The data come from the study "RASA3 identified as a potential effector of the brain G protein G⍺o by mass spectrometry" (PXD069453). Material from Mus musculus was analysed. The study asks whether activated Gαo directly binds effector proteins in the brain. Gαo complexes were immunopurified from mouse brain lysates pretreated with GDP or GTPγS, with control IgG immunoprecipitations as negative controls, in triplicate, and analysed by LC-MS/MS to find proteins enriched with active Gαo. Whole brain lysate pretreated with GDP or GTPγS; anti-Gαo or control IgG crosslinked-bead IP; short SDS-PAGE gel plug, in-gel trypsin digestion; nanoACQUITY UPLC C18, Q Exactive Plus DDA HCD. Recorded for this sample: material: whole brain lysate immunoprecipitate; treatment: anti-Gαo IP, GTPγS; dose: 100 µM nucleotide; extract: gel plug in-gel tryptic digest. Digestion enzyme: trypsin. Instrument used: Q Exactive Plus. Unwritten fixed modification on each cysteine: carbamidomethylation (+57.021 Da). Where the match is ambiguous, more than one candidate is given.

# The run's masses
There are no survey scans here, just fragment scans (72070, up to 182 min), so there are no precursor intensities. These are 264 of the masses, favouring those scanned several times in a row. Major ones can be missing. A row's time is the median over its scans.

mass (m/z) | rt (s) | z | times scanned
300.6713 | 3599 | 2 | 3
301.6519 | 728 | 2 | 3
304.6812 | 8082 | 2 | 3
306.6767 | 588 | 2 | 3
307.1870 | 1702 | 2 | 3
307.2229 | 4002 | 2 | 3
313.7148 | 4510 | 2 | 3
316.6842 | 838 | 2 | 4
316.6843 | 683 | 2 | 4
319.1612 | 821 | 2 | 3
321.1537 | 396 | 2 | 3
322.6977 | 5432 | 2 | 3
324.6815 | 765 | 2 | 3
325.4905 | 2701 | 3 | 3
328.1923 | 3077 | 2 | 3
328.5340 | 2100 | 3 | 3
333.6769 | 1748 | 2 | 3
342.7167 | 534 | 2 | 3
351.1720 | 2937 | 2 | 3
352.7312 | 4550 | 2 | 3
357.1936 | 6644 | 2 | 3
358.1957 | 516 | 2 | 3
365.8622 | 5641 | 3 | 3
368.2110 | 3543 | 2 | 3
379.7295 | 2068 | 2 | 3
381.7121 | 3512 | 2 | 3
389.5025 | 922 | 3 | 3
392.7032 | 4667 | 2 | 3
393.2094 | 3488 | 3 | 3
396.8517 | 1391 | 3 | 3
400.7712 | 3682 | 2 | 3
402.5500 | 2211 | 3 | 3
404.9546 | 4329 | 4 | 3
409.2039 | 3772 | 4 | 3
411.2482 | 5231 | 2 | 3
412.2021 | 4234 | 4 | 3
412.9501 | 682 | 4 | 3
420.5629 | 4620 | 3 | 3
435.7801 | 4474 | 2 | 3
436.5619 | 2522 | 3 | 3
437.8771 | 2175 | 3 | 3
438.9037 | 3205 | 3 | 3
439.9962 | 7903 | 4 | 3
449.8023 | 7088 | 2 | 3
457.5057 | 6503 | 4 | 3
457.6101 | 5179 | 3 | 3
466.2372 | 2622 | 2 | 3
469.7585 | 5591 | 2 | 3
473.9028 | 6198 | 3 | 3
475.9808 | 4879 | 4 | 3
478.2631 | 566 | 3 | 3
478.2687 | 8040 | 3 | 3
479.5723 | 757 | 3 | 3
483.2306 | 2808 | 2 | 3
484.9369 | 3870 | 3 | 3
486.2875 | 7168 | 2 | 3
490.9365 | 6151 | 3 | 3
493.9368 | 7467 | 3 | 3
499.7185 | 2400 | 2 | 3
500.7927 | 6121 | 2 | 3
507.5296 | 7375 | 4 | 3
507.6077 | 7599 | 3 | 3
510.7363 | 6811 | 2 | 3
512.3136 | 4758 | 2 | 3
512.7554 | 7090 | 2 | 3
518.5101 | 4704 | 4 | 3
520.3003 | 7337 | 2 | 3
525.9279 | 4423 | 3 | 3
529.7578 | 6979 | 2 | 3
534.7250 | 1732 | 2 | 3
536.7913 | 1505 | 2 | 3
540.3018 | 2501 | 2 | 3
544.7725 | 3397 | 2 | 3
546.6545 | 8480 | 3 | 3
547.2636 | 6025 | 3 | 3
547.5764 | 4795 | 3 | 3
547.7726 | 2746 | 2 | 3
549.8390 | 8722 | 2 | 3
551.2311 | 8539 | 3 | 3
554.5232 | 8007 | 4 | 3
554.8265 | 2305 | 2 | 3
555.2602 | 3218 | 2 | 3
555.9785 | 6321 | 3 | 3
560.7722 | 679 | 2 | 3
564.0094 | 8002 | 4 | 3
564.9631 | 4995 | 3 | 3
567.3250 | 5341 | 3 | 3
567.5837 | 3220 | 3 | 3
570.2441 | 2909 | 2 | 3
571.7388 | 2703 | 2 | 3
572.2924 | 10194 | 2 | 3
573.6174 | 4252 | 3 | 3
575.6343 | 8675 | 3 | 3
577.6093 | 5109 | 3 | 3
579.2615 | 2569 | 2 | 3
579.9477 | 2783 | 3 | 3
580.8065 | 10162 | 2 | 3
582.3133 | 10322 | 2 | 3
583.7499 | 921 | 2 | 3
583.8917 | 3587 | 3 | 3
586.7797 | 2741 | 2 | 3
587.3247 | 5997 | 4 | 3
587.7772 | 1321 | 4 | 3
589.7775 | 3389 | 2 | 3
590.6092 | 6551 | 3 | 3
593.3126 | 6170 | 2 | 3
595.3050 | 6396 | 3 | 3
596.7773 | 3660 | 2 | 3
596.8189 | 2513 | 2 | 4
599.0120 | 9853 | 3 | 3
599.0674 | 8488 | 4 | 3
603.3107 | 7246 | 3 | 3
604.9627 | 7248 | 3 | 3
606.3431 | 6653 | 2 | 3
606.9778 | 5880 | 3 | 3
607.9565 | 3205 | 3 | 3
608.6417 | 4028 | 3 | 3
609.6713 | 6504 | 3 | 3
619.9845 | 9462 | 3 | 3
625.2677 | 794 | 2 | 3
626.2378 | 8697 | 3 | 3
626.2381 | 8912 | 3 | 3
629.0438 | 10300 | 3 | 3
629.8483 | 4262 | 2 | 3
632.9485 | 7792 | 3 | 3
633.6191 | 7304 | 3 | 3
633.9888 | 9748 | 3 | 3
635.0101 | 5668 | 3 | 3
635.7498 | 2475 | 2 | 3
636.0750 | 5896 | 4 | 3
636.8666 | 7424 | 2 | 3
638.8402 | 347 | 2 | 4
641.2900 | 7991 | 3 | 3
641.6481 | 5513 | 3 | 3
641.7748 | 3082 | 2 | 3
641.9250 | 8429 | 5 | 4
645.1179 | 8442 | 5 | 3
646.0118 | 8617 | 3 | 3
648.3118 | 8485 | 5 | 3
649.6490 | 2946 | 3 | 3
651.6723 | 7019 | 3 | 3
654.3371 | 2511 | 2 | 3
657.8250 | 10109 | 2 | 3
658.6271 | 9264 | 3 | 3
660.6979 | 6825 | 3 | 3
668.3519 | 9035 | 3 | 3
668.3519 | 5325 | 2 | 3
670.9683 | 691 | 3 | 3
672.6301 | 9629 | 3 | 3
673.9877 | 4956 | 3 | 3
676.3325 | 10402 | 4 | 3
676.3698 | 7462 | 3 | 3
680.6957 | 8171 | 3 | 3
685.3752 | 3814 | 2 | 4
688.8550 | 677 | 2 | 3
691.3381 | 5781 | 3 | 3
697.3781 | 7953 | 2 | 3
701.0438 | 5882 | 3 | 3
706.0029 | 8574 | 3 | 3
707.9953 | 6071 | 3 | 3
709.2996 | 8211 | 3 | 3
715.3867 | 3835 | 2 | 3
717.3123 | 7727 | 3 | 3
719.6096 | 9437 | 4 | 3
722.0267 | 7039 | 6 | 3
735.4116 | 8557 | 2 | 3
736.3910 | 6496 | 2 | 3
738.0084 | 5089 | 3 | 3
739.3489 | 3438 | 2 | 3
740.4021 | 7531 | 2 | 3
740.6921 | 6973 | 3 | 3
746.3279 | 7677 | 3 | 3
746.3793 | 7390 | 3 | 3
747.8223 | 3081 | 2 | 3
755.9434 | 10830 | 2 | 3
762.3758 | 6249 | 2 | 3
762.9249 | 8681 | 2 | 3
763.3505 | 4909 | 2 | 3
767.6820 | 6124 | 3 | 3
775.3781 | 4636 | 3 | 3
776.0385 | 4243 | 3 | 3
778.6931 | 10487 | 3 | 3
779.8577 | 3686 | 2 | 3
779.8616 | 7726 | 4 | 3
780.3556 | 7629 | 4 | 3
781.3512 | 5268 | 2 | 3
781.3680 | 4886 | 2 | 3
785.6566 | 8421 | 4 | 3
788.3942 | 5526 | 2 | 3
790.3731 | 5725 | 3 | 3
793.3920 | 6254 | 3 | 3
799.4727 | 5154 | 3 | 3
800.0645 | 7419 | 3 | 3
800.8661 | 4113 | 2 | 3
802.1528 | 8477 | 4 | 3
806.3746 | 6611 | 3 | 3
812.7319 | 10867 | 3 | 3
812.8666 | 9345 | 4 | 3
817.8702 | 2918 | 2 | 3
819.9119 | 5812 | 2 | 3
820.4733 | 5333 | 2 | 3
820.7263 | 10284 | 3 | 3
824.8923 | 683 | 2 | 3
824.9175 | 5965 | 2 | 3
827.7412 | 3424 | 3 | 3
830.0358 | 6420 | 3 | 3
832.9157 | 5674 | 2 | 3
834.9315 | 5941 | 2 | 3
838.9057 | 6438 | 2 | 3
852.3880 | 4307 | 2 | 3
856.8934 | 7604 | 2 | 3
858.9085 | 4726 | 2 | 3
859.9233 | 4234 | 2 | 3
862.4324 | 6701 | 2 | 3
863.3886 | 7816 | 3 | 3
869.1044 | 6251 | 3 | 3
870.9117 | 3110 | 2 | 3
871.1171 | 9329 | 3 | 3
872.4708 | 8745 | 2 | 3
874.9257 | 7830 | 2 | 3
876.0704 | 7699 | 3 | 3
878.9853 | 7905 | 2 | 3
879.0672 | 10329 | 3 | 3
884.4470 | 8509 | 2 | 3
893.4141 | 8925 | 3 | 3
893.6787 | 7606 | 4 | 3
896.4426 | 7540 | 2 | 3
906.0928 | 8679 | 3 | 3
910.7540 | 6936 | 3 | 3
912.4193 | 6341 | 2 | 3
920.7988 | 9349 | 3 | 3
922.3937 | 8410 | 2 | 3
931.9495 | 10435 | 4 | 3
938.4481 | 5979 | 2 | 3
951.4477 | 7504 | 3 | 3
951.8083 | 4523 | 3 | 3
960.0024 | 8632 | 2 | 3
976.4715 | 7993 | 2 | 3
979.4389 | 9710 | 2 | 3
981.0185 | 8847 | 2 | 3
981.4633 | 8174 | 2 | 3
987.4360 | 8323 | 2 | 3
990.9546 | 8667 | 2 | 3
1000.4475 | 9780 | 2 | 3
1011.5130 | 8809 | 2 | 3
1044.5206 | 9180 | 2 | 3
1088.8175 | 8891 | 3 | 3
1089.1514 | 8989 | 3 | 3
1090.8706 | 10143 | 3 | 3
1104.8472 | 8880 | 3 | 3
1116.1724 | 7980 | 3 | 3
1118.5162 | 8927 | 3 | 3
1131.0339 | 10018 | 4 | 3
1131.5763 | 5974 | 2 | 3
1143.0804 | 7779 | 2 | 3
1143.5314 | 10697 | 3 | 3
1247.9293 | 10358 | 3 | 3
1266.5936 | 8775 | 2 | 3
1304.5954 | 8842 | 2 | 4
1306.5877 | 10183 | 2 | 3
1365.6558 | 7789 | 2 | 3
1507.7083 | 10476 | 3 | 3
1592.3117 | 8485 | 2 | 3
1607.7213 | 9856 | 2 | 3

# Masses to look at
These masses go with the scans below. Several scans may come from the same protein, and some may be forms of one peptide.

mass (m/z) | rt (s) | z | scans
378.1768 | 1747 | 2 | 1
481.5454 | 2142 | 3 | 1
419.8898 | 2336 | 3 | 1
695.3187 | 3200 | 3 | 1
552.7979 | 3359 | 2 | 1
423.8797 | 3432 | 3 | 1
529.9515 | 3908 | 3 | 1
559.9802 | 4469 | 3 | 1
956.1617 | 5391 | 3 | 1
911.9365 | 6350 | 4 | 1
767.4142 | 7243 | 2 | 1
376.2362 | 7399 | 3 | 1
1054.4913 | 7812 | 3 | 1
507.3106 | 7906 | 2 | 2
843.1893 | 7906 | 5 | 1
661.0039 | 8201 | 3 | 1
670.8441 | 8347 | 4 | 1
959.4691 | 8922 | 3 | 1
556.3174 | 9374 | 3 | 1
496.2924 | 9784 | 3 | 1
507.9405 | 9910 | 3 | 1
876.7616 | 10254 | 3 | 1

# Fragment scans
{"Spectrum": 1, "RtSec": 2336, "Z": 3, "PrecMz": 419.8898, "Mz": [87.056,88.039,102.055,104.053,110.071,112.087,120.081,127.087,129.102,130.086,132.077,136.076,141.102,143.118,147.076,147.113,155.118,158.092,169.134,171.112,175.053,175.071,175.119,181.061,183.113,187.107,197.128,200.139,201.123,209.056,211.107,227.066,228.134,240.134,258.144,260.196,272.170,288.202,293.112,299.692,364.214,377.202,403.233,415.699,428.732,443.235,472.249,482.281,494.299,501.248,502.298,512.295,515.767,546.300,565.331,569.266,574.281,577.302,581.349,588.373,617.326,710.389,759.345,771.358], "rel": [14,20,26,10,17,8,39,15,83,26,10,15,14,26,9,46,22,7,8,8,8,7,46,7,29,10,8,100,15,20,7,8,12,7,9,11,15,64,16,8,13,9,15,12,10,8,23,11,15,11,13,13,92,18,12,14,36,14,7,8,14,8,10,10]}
Possible sequences:
#1 NLSSEEVARPR, very strong
Source protein: SH3-containing GRB2-like protein 3-interacting protein 1 (Sgip1, Q8VD37)
Annotation: 87.056 = a(1), 102.055 = immonium E, 112.087 = immonium R-NH3, 158.092 = y(1)-NH3, 175.119 = y(1), 200.139 = a(2), 211.107 = b(2)-NH3, 228.134 = b(2), 272.170 = y(2), 299.692 = y(5)^2, 364.214 = y(6)^2, 428.732 = y(7)^2, 472.249 = y(8)^2, 482.281 = y(4)-NH3, 515.767 = y(9)^2, 581.349 = y(5)-NH3, 710.389 = y(6)-NH3, 759.345 = b(7)

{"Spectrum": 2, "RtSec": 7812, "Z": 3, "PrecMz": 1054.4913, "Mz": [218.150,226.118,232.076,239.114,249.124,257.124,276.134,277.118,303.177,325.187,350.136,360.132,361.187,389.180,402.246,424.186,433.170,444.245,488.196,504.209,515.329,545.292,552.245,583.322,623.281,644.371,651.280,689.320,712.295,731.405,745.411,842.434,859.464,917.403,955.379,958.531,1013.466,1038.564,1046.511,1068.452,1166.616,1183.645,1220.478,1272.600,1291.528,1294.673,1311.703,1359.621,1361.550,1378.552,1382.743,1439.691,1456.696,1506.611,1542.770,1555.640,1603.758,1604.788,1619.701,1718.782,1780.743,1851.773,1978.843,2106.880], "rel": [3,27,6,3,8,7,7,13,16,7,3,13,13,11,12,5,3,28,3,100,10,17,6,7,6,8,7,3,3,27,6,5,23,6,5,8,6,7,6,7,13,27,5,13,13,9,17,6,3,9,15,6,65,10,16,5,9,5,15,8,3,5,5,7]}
Possible sequences:
#1 FEFQPHMGDMASQLCAQQPVQSELVQR, very strong
Source protein: SLIT-ROBO Rho GTPase-activating protein 2 (Srgap2, Q91Z67)
Annotation: 226.118 = internal-QP, 232.076 = internal-CA, 249.124 = a(2), 257.124 = internal-QQ, 276.134 = internal-FQ, 277.118 = b(2), 303.177 = y(2), 325.187 = internal-QPV, 360.132 = internal-CAQ, 402.246 = y(3), 424.186 = b(3), 488.196 = internal-CAQQ, 515.329 = y(4), 552.245 = b(4), 583.322 = y(10)-H2O^2, 644.371 = y(5), 731.405 = y(6), 842.434 = y(7)-NH3, 859.464 = y(7), 917.403 = b(7), 958.531 = y(8), 1038.564 = y(9)-NH3, 1166.616 = y(10)-NH3, 1183.645 = y(10), 1220.478 = b(10), 1291.528 = b(11), 1294.673 = y(11)-NH3, 1311.703 = y(11), 1378.552 = b(12), 1382.743 = y(12), 1506.611 = b(13), 1542.770 = y(13), 1619.701 = b(14), 1978.843 = b(17), 2106.880 = b(18)

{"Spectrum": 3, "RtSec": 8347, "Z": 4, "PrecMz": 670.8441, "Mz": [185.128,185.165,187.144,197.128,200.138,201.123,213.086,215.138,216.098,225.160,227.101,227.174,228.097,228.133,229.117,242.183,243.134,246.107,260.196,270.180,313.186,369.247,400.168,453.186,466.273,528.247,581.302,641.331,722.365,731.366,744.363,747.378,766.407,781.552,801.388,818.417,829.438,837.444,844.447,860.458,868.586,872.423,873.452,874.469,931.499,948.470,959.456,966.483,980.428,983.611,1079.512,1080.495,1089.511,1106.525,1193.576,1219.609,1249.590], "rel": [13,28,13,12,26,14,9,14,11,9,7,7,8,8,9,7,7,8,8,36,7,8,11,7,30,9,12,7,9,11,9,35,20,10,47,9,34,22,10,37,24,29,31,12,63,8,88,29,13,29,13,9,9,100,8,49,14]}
Possible sequences: no peptide assigned

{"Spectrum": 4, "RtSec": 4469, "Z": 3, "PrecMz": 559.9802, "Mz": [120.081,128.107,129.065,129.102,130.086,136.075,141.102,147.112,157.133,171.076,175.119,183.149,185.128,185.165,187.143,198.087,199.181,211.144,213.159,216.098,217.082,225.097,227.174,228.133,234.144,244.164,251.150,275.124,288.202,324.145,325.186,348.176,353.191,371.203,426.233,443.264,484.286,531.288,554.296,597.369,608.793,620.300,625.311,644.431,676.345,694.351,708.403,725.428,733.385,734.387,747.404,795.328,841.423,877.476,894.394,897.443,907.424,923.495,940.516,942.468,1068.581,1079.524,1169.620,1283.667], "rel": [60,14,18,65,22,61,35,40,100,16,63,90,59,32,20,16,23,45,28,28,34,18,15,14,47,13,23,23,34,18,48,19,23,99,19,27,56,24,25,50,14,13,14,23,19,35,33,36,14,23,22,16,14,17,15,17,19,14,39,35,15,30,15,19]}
Possible sequences:
#1 LAPLNTQSQQLIHSK, very strong
Source protein: Trafficking protein particle complex subunit 10 (Trappc10, Q3TLI0)
Annotation: 129.102 = y(1)-H2O, 130.086 = y(1)-NH3, 147.112 = y(1), 157.133 = a(2), 185.128 = b(2), 234.144 = y(2), 325.186 = internal-PLN, 353.191 = y(3)-H2O, 371.203 = y(3), 426.233 = internal-PLNT, 484.286 = y(4), 554.296 = internal-PLNTQ, 597.369 = y(5), 708.403 = y(6)-NH3, 725.428 = y(6), 747.404 = y(13)^2, 923.495 = y(8)-NH3, 940.516 = y(8), 1068.581 = y(9), 1169.620 = y(10), 1283.667 = y(11)

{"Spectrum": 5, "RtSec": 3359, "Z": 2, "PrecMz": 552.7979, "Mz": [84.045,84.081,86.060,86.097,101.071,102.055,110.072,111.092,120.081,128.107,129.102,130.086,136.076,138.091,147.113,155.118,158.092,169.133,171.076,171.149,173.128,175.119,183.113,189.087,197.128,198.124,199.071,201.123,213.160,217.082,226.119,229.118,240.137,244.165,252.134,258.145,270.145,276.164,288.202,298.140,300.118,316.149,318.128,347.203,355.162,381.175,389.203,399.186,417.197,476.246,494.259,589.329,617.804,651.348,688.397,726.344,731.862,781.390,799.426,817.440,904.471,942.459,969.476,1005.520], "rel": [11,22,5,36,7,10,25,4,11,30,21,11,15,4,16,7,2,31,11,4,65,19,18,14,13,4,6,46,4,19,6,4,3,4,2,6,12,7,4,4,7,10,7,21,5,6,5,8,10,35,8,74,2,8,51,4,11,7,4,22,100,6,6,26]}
Possible sequences:
#1 VTSEVLEATR, very strong
Source protein: PALM2-AKAP2 fusion protein (Pakap, O54931)
Annotation: 84.045 = immonium E-H2O, 86.097 = immonium L/I, 102.055 = immonium E, 158.092 = y(1)-NH3, 171.076 = internal-TS-H2O, 173.128 = a(2), 175.119 = y(1), 183.113 = b(2)-H2O, 189.087 = internal-TS, 199.071 = internal-SE-H2O, 201.123 = b(2), 213.160 = internal-VL, 217.082 = internal-SE, 229.118 = internal-EV, 270.145 = b(3)-H2O, 276.164 = y(2), 298.140 = internal-SEV-H2O, 300.118 = internal-TSE-H2O, 316.149 = internal-SEV, 318.128 = internal-TSE, 347.203 = y(3), 389.203 = a(4), 399.186 = b(4)-H2O, 417.197 = b(4), 476.246 = y(4), 494.259 = y(9)-H2O^2, 589.329 = y(5), 688.397 = y(6), 799.426 = y(7)-H2O, 817.440 = y(7), 904.471 = y(8), 1005.520 = y(9)

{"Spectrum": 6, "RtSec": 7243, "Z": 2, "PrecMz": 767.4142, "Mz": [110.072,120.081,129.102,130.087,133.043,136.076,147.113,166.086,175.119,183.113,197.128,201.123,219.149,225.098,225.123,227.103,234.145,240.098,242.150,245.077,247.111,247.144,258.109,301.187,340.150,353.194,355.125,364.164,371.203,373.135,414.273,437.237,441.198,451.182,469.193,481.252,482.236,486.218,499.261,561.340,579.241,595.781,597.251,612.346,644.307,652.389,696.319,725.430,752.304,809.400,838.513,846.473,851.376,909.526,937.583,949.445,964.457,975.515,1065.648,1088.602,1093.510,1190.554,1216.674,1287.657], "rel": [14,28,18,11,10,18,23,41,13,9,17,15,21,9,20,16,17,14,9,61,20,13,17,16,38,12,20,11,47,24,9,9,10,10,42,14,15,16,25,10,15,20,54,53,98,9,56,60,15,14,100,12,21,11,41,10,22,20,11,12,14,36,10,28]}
Possible sequences:
#1 [Gln->pyro-Glu]-QLDEQVLLLQHSK, very strong
Source protein: PALM2-AKAP2 fusion protein (Pakap, O54931)
Annotation: 110.072 = immonium H, 129.102 = y(1)-H2O, 130.087 = y(1)-NH3, 147.113 = y(1), 197.128 = a(2), 225.098 = internal-HS, 225.123 = b(2), 234.145 = y(2), 240.098 = internal-EQ-H2O, 242.150 = internal-LQ, 245.077 = internal-DE, 258.109 = internal-EQ, 340.150 = b(3), 353.194 = y(3)-H2O, 355.125 = internal-DEQ-H2O, 371.203 = y(3), 373.135 = internal-DEQ, 441.198 = a(4), 451.182 = b(4)-H2O, 469.193 = b(4), 481.252 = y(4)-H2O, 482.236 = y(4)-NH3, 486.218 = internal-LDEQ, 499.261 = y(4), 579.241 = b(5)-H2O, 597.251 = b(5), 612.346 = y(5), 696.319 = b(6), 725.430 = y(6), 809.400 = b(7), 838.513 = y(7), 937.583 = y(8), 1065.648 = y(9)
Probable co-eluting peptide: VFPPEIVEQMGCK, charge 2, m/z 767.38; its peaks: 247.144 = b(2), 364.164 = y(3), 752.304 = y(6), 851.376 = y(7), 964.457 = y(8), 1190.554 = y(10)

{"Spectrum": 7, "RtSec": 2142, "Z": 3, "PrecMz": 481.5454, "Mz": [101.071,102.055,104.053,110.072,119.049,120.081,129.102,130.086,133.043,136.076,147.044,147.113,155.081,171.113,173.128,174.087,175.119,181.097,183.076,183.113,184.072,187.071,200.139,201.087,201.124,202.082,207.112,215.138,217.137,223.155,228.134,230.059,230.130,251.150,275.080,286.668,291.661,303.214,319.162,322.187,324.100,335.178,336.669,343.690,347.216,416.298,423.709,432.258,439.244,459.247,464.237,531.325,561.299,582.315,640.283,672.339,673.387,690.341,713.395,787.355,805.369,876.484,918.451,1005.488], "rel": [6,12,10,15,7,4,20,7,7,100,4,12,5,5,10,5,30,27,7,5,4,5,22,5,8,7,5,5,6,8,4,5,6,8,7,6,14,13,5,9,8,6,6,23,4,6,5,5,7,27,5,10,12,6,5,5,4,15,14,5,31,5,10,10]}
Possible sequences:
#1 YCNSLDEEEKR, very strong
Source protein: Prickle-like protein 2 (Prickle2, Q80Y24)
Annotation: 102.055 = immonium E, 133.043 = immonium C(cam), 136.076 = immonium Y, 175.119 = y(1), 303.214 = y(2), 324.100 = b(2), 336.669 = y(5)-H2O^2, 432.258 = y(3), 561.299 = y(4), 640.283 = y(10)^2, 690.341 = y(5), 787.355 = y(6)-H2O, 805.369 = y(6), 918.451 = y(7), 1005.488 = y(8)

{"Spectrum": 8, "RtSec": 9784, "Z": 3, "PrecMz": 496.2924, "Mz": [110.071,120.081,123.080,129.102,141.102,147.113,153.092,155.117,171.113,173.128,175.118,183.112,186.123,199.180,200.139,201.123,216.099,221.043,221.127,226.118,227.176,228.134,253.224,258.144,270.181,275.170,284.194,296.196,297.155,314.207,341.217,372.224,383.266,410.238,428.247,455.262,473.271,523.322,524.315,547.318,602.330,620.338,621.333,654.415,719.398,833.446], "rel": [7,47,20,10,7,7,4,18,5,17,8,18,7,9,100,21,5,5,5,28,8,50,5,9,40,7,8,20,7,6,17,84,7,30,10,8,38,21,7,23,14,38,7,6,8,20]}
Possible sequences:
#1 NIISLLNVFTPQK, very strong
Source protein: Mitogen-activated protein kinase 10 (Mapk10, Q61831) (or a close relative)
Annotation: 120.081 = immonium F, 129.102 = y(1)-H2O, 147.113 = y(1), 173.128 = internal-IS-CO, 183.112 = internal-IS-H2O, 199.180 = internal-II-CO, 200.139 = a(2), 201.123 = internal-IS, 226.118 = internal-PQ, 227.176 = internal-II, 228.134 = b(2), 258.144 = y(2)-NH3, 275.170 = y(2), 296.196 = internal-IIS-H2O, 314.207 = internal-IIS, 341.217 = b(3), 372.224 = y(3), 410.238 = b(4)-H2O, 428.247 = b(4), 455.262 = y(4)-H2O, 473.271 = y(4), 523.322 = b(5)-H2O, 602.330 = y(5)-H2O, 620.338 = y(5), 654.415 = b(6), 719.398 = y(6), 833.446 = y(7)

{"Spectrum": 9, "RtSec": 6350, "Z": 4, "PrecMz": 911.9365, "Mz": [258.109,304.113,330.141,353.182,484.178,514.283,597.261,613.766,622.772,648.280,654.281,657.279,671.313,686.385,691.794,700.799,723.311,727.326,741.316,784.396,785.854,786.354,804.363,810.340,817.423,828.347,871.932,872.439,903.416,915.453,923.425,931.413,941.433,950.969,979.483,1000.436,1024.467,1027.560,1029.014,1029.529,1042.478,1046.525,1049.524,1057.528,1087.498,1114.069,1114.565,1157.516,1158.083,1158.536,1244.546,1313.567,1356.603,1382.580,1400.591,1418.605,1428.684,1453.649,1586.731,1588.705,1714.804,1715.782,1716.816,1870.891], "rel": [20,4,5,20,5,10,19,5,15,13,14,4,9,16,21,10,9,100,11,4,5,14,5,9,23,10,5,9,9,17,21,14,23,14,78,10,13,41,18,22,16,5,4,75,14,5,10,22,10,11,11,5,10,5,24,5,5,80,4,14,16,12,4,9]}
Possible sequences:
#1 SDSHGLGSSLTDSSSLGVGASCRPSSQPIMSQNLPK, very strong
Source protein: SLIT-ROBO Rho GTPase-activating protein 2 (Srgap2, Q91Z67)
Annotation: 304.113 = internal-TDS, 330.141 = internal-SQN, 484.178 = b(5), 514.283 = y(9)^2, 597.261 = b(6), 613.766 = b(13)-H2O^2, 622.772 = b(13)^2, 654.281 = b(7), 657.279 = b(14)-H2O^2, 671.313 = internal-PIMSQN, 686.385 = y(6), 700.799 = b(15)-H2O^2, 723.311 = b(8)-H2O, 741.316 = b(8), 785.854 = b(17)-H2O^2, 810.340 = b(9)-H2O, 817.423 = y(7), 828.347 = b(9), 871.932 = y(15)^2, 872.439 = y(15)^2 iso1, 915.453 = y(16)^2, 923.425 = b(10)-H2O, 941.433 = b(10), 950.969 = y(17)^2, 979.483 = y(18)^2, 1024.467 = b(11)-H2O, 1027.560 = y(9), 1029.014 = y(19)^2, 1042.478 = b(11), 1057.528 = y(20)^2, 1114.069 = y(21)^2, 1114.565 = y(21)^2 iso1, 1157.516 = b(12), 1158.536 = b(24)^2, 1244.546 = b(13), 1313.567 = b(14)-H2O, 1400.591 = b(15)-H2O, 1418.605 = b(15), 1588.705 = b(17)

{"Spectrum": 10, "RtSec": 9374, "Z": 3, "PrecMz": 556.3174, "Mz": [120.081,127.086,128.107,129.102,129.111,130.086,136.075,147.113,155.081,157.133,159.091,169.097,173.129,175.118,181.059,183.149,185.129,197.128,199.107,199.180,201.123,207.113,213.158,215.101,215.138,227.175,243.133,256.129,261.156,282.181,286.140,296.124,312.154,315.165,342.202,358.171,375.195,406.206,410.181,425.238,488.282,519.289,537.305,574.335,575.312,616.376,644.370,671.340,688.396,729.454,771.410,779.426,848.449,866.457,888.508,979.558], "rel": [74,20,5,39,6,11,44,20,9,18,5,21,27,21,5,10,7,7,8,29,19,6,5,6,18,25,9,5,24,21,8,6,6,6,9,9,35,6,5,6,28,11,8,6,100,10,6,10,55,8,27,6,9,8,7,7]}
Possible sequences:
#1 GPTPAILESLISINNK, very strong
Source protein: Serine/threonine-protein kinase mTOR (Mtor, Q9JLN9)
Annotation: 127.086 = a(2), 129.102 = y(1)-H2O, 130.086 = y(1)-NH3, 147.113 = y(1), 155.081 = b(2), 157.133 = internal-AI-CO, 169.097 = internal-PA, 173.129 = internal-SL-CO, 185.129 = internal-AI, 199.107 = internal-PT, 199.180 = internal-IL-CO, 201.123 = internal-SL, 215.138 = internal-LE-CO, 227.175 = internal-IL, 243.133 = internal-LE, 256.129 = b(3), 261.156 = y(2), 282.181 = internal-PAI, 315.165 = internal-SIN, 358.171 = y(3)-NH3, 375.195 = y(3), 406.206 = b(5)-H2O, 488.282 = y(4), 519.289 = b(6)-H2O, 537.305 = b(6), 575.312 = y(5), 688.396 = y(6), 779.426 = b(8), 848.449 = b(9)-H2O, 866.457 = b(9), 888.508 = y(8), 979.558 = b(10)

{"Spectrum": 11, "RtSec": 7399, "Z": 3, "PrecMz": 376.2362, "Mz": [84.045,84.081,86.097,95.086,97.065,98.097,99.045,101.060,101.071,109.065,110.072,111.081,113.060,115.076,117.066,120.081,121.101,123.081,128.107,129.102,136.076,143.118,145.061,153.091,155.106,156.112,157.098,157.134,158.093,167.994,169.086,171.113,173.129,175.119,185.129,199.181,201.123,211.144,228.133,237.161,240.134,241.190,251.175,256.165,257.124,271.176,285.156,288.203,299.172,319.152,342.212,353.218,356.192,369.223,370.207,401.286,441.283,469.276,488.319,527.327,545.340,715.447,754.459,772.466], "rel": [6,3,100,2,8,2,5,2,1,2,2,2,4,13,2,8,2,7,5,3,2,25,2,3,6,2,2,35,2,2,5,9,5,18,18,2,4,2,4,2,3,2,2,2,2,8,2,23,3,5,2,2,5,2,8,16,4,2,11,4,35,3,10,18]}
Possible sequences:
#1 ALAVGGLGSIIR, very strong
Source protein: Actin-related protein 2/3 complex subunit 5-like protein (Arpc5l, Q9D898)
Annotation: 86.097 = immonium L/I, 117.066 = internal-GS-CO, 129.102 = internal-VG-CO, 143.118 = internal-AV-CO, 145.061 = internal-GS, 157.098 = internal-VG, 157.134 = a(2), 158.093 = y(1)-NH3, 171.113 = internal-AV, 173.129 = internal-SI-CO, 175.119 = y(1), 185.129 = b(2), 201.123 = internal-SI, 228.133 = internal-AVG, 256.165 = b(3), 271.176 = y(2)-NH3, 285.156 = internal-AVGG, 288.203 = y(2), 401.286 = y(3), 441.283 = a(6), 469.276 = b(6), 488.319 = y(4), 527.327 = y(5)-H2O, 545.340 = y(5), 715.447 = y(7), 754.459 = y(8)-H2O, 772.466 = y(8)

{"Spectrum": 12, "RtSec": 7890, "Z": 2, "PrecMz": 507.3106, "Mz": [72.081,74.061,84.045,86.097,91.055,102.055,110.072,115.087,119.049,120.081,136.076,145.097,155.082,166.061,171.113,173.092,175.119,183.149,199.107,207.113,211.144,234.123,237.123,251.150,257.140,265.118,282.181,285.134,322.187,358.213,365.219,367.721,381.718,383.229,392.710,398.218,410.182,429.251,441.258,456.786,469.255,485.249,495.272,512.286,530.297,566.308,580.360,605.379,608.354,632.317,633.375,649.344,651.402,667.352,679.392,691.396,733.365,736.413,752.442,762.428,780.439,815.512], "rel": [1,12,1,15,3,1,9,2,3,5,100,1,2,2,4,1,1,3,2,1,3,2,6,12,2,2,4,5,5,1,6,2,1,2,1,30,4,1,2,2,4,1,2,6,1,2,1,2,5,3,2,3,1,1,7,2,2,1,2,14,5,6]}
Possible sequences:
#1 TPPLALVFR, very strong
Source protein: Guanine deaminase (Gda, Q9R111)
Annotation: 72.081 = immonium V, 74.061 = a(1), 86.097 = immonium L/I, 120.081 = immonium F, 171.113 = a(2), 175.119 = y(1), 199.107 = b(2), 322.187 = y(2), 456.786 = y(8)^2, 605.379 = y(5), 815.512 = y(7)

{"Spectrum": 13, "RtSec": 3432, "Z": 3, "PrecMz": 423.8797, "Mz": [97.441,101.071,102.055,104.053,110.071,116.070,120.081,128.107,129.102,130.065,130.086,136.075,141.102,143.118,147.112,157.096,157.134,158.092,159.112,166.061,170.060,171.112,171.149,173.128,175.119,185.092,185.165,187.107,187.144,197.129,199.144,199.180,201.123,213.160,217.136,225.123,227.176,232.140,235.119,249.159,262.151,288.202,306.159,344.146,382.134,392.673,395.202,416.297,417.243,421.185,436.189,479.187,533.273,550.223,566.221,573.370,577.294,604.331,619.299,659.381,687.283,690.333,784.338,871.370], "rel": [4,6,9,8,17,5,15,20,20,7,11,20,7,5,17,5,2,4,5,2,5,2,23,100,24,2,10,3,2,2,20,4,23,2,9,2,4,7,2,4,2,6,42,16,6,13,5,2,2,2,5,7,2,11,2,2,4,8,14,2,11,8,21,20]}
Possible sequences:
#1 SLVVSPHEDMR, very strong
Source protein: Serine/threonine-protein kinase mTOR (Mtor, Q9JLN9)
Annotation: 102.055 = immonium E, 104.053 = immonium M, 110.071 = immonium H, 157.096 = internal-SP-CO, 158.092 = y(1)-NH3, 159.112 = internal-VS-CO, 171.149 = internal-VV-CO, 173.128 = a(2), 175.119 = y(1), 185.092 = internal-SP, 185.165 = internal-LV-CO, 187.107 = internal-VS, 199.144 = internal-VV, 201.123 = b(2), 213.160 = internal-LV, 235.119 = internal-PH, 306.159 = y(2), 344.146 = y(5)^2, 382.134 = internal-HED, 392.673 = y(6)^2, 421.185 = y(3), 436.189 = y(7)^2, 479.187 = internal-PHED, 550.223 = y(4), 687.283 = y(5), 784.338 = y(6), 871.370 = y(7)

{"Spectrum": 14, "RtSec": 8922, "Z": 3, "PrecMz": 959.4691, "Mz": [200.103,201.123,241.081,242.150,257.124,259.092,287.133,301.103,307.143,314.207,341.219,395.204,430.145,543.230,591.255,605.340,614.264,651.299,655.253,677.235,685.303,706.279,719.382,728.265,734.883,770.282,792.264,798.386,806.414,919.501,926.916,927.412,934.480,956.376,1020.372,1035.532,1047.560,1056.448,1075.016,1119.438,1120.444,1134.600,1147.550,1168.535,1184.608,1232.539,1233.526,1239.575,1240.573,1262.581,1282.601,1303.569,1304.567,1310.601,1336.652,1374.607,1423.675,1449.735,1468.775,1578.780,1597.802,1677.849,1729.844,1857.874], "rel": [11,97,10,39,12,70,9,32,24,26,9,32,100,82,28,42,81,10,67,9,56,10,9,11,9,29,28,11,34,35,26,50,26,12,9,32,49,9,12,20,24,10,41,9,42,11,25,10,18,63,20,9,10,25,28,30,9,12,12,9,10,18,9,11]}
Possible sequences:
#1 SLLSAQQYQEMEGNLHQLSNPLGYR, very strong
Source protein: Prickle-like protein 2 (Prickle2, Q80Y24)
Annotation: 201.123 = b(2), 287.133 = internal-SAQ, 314.207 = b(3), 395.204 = y(3), 605.340 = y(5), 719.382 = y(6), 734.883 = y(13)^2, 806.414 = y(7), 919.501 = y(8), 1047.560 = y(9), 1075.016 = y(18)^2, 1184.608 = y(10), 1262.581 = b(11)-NH3, 1468.775 = y(13), 1597.802 = y(14), 1857.874 = y(16)

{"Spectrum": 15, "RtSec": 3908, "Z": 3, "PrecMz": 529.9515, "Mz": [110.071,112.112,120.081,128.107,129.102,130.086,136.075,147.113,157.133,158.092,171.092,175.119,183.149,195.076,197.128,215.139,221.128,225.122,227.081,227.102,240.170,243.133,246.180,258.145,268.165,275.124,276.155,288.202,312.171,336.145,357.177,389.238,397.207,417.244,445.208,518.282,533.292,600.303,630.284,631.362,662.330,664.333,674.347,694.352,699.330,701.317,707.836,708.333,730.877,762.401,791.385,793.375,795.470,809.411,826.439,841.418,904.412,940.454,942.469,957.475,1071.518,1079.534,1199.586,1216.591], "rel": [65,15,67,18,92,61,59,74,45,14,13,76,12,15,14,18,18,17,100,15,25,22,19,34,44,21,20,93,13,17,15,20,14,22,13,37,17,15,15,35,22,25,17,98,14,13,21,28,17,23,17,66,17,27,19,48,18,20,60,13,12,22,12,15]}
Possible sequences:
#1 KVRPSEEMIELEK, very strong
Source protein: PALM2-AKAP2 fusion protein (Pakap, O54931)
Annotation: 129.102 = y(1)-H2O, 130.086 = y(1)-NH3, 147.113 = y(1), 258.145 = y(2)-H2O, 276.155 = y(2), 389.238 = y(3), 518.282 = y(4), 600.303 = b(10)^2, 631.362 = y(5), 762.401 = y(6), 809.411 = b(7)-NH3, 826.439 = b(7), 940.454 = b(8)-NH3, 957.475 = b(8), 1199.586 = b(10)

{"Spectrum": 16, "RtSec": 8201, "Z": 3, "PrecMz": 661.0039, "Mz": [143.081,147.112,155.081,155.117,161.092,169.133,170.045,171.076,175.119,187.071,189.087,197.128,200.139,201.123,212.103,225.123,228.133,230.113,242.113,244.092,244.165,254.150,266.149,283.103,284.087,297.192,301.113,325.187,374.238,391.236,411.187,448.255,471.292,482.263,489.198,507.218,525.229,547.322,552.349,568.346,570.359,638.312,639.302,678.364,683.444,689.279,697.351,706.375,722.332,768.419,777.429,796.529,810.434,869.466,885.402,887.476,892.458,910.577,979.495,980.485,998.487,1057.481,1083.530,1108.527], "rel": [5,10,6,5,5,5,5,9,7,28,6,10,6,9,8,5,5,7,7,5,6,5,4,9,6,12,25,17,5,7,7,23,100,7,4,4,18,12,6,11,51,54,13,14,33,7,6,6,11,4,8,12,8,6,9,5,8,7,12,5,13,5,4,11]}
Possible sequences:
#1 STASLLATQESDVMVGPFK, very strong
Source protein: PALM2-AKAP2 fusion protein (Pakap, O54931)
Annotation: 147.112 = y(1), 161.092 = a(2), 171.076 = b(2)-H2O, 189.087 = b(2), 242.113 = b(3)-H2O, 391.236 = y(3), 448.255 = y(4), 547.322 = y(5), 678.364 = y(6), 777.429 = y(7), 892.458 = y(8), 979.495 = y(9), 1108.527 = y(10)

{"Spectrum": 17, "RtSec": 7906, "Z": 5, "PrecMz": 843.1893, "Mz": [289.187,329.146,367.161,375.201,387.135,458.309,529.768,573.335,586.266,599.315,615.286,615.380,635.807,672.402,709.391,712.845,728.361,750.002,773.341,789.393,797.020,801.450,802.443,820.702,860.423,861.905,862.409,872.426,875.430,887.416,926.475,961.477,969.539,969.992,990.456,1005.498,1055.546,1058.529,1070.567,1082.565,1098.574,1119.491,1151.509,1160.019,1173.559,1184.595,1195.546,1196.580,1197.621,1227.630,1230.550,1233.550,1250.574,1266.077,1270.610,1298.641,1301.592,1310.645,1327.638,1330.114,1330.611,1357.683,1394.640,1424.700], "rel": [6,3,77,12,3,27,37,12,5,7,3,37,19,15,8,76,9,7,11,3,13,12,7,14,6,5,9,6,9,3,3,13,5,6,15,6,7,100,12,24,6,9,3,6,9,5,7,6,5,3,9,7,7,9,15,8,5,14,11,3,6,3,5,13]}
Possible sequences:
#1 RVDIDEFDENKFVDEHEEAAAAAGEPGPDPCEVDGLLR, very strong
Source protein: Actin-related protein 2/3 complex subunit 5-like protein (Arpc5l, Q9D898)
Annotation: 329.146 = internal-AAGE, 367.161 = internal-PGPD, 387.135 = internal-PCE, 458.309 = y(4), 529.768 = y(9)^2, 573.335 = y(5), 599.315 = b(5), 635.807 = y(11)^2, 672.402 = y(6), 712.845 = y(13)^2, 728.361 = b(6), 773.341 = b(19)^3, 797.020 = b(20)^3, 801.450 = y(7), 820.702 = b(21)^3, 861.905 = b(14)^2, 862.409 = b(14)^2 iso1, 875.430 = b(7), 961.477 = y(8), 990.456 = b(8), 1058.529 = y(9), 1119.491 = b(9), 1173.559 = y(10), 1230.550 = b(21)^2, 1233.550 = b(10), 1266.077 = b(22)^2, 1270.610 = y(11), 1301.592 = b(23)^2, 1327.638 = y(12), 1330.114 = b(24)^2, 1330.611 = b(24)^2 iso1, 1394.640 = b(25)^2, 1424.700 = y(13)

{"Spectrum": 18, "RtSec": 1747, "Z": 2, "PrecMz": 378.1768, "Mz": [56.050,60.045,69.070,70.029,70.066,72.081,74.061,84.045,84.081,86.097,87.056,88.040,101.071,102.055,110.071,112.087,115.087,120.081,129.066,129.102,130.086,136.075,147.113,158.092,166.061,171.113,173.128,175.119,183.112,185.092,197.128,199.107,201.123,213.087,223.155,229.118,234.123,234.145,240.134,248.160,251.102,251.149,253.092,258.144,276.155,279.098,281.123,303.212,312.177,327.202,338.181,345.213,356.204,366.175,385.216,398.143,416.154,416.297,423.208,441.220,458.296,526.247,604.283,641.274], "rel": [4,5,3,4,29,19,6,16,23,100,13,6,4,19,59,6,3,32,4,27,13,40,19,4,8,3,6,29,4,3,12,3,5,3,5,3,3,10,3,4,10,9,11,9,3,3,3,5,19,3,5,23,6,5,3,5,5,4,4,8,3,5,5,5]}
Possible sequences: none found

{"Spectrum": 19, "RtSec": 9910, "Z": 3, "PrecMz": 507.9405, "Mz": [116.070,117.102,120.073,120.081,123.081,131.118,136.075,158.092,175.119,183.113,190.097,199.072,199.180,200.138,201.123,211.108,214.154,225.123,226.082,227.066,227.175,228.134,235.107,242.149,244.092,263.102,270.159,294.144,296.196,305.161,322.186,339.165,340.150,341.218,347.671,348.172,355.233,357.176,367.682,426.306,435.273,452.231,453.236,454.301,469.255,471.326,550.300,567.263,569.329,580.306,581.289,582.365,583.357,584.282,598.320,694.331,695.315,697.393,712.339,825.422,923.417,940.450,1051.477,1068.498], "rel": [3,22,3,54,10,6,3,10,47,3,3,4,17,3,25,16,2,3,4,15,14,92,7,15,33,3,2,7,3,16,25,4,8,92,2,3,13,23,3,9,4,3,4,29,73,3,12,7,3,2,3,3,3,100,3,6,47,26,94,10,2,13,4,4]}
Possible sequences:
#1 VQLLQDLQDFFR, very strong
Source protein: SLIT-ROBO Rho GTPase-activating protein 2 (Srgap2, Q91Z67) (or a close relative)
Annotation: 120.081 = immonium F, 158.092 = y(1)-NH3, 175.119 = y(1), 199.180 = internal-LL-CO, 200.138 = a(2), 211.108 = b(2)-NH3, 214.154 = internal-QL-CO, 227.175 = internal-LL, 228.134 = b(2), 235.107 = internal-DF-CO, 242.149 = internal-QL, 244.092 = internal-QD, 263.102 = internal-DF, 305.161 = y(2)-NH3, 322.186 = y(2), 341.218 = b(3), 347.671 = y(5)-H2O^2, 355.233 = internal-QLL, 357.176 = internal-LQD, 426.306 = a(4), 452.231 = y(3)-NH3, 454.301 = b(4), 469.255 = y(3), 582.365 = b(5), 584.282 = y(4), 694.331 = y(5)-H2O, 695.315 = y(5)-NH3, 697.393 = b(6), 712.339 = y(5), 825.422 = y(6), 923.417 = y(7)-NH3, 940.450 = y(7), 1051.477 = y(8)-NH3

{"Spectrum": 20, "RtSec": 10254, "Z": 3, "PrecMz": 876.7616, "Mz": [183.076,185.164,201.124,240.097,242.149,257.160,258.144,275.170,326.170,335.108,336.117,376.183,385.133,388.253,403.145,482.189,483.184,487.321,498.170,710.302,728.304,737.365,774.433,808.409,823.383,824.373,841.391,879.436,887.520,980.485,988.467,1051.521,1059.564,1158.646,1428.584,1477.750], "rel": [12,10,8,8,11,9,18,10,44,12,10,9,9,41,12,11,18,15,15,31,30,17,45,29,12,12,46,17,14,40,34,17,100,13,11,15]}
Possible sequences:
#1 [Acetyl]-ASDSPIDLFYGDFVGDISEAVIQK, strong
Source protein: Guanine deaminase (Gda, Q9R111)
Annotation: 183.076 = b(2)-H2O, 201.124 = internal-IS, 242.149 = internal-IQ, 257.160 = y(2)-H2O, 258.144 = y(2)-NH3, 275.170 = y(2), 326.170 = internal-PID, 336.117 = internal-YGD, 376.183 = internal-DLF, 385.133 = b(4)-H2O, 388.253 = y(3), 403.145 = b(4), 482.189 = b(5)-H2O, 483.184 = internal-FYGD, 487.321 = y(4), 710.302 = b(7)-H2O, 728.304 = b(7), 774.433 = y(7), 823.383 = b(8)-H2O, 841.391 = b(8), 887.520 = y(8), 988.467 = b(9), 1059.564 = y(10), 1158.646 = y(11), 1477.750 = y(14)

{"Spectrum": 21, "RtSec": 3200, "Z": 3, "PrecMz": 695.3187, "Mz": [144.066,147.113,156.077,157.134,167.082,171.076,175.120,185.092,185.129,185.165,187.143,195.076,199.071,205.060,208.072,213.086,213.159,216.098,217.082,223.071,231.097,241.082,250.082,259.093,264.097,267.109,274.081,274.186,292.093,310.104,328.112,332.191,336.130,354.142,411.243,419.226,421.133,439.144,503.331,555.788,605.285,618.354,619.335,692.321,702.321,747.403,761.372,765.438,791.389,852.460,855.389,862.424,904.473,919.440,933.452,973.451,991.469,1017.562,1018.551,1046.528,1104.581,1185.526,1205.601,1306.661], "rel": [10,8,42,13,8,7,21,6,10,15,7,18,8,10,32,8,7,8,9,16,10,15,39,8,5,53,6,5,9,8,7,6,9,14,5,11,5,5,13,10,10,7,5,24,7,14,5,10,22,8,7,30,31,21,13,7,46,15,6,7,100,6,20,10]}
Possible sequences: unassigned

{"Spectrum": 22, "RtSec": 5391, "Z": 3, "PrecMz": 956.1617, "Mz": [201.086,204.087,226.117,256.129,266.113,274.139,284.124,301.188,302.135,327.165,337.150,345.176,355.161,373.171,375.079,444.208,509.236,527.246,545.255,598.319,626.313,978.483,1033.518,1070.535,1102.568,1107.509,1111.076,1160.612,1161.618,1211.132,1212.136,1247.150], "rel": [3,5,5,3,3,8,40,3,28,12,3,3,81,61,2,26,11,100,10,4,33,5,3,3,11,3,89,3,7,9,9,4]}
Possible sequences: not identified

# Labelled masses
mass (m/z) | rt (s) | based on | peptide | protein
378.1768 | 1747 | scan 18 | not assigned | -
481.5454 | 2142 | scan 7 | YCNSLDEEEKR | Prickle2
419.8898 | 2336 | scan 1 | NLSSEEVARPR | Sgip1
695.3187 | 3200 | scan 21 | not assigned | -
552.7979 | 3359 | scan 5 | VTSEVLEATR | Pakap
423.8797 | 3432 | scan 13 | SLVVSPHEDMR | Mtor
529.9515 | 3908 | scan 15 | KVRPSEEMIELEK | Pakap
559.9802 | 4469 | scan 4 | LAPLNTQSQQLIHSK | Trappc10
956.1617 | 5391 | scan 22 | not assigned | -
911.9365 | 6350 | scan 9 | SDSHGLGSSLTDSSSLGVGASCRPSSQPIMSQNLPK | Srgap2
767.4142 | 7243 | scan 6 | [Gln->pyro-Glu]-QLDEQVLLLQHSK | Pakap
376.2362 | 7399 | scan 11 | ALAVGGLGSIIR | Arpc5l
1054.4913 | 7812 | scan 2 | FEFQPHMGDMASQLCAQQPVQSELVQR | Srgap2
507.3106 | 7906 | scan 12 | TPPLALVFR | Gda
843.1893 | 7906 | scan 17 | RVDIDEFDENKFVDEHEEAAAAAGEPGPDPCEVDGLLR | Arpc5l
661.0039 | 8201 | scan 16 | STASLLATQESDVMVGPFK | Pakap
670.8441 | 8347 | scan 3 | not assigned | -
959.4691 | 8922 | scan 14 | SLLSAQQYQEMEGNLHQLSNPLGYR | Prickle2
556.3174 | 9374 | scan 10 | GPTPAILESLISINNK | Mtor
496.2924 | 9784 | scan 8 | NIISLLNVFTPQK | Mapk10 (or a close relative)
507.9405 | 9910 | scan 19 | VQLLQDLQDFFR | Srgap2 (or a close relative)
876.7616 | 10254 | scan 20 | [Acetyl]-ASDSPIDLFYGDFVGDISEAVIQK | Gda

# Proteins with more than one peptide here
- Scans 2, 9 and 19: 3 peptides of SLIT-ROBO Rho GTPase-activating protein 2 (Srgap2, Q91Z67). These scans cover residues 43-54, 343-369 and 852-887 of its 1071 residues. 1 of the peptides could also come from a close relative.
- Scans 5, 6, 15 and 16: 4 peptides of PALM2-AKAP2 fusion protein (Pakap, O54931). These scans cover residues 30-42, 404-416, 908-926 and 1054-1063 of its 1089 residues.
- Scans 7 and 14: 2 peptides of Prickle-like protein 2 (Prickle2, Q80Y24). These scans cover residues 89-99 and 608-632 of its 845 residues.
- Scans 10 and 13: 2 peptides of Serine/threonine-protein kinase mTOR (Mtor, Q9JLN9). These scans cover residues 1407-1422 and 1641-1651 of its 2549 residues.
- Scans 11 and 17: 2 peptides of Actin-related protein 2/3 complex subunit 5-like protein (Arpc5l, Q9D898). These scans cover residues 12-49 and 134-145 of its 153 residues.
- Scans 12 and 20: 2 peptides of Guanine deaminase (Gda, Q9R111). These scans cover residues 6-14 and 404-427 of its 454 residues.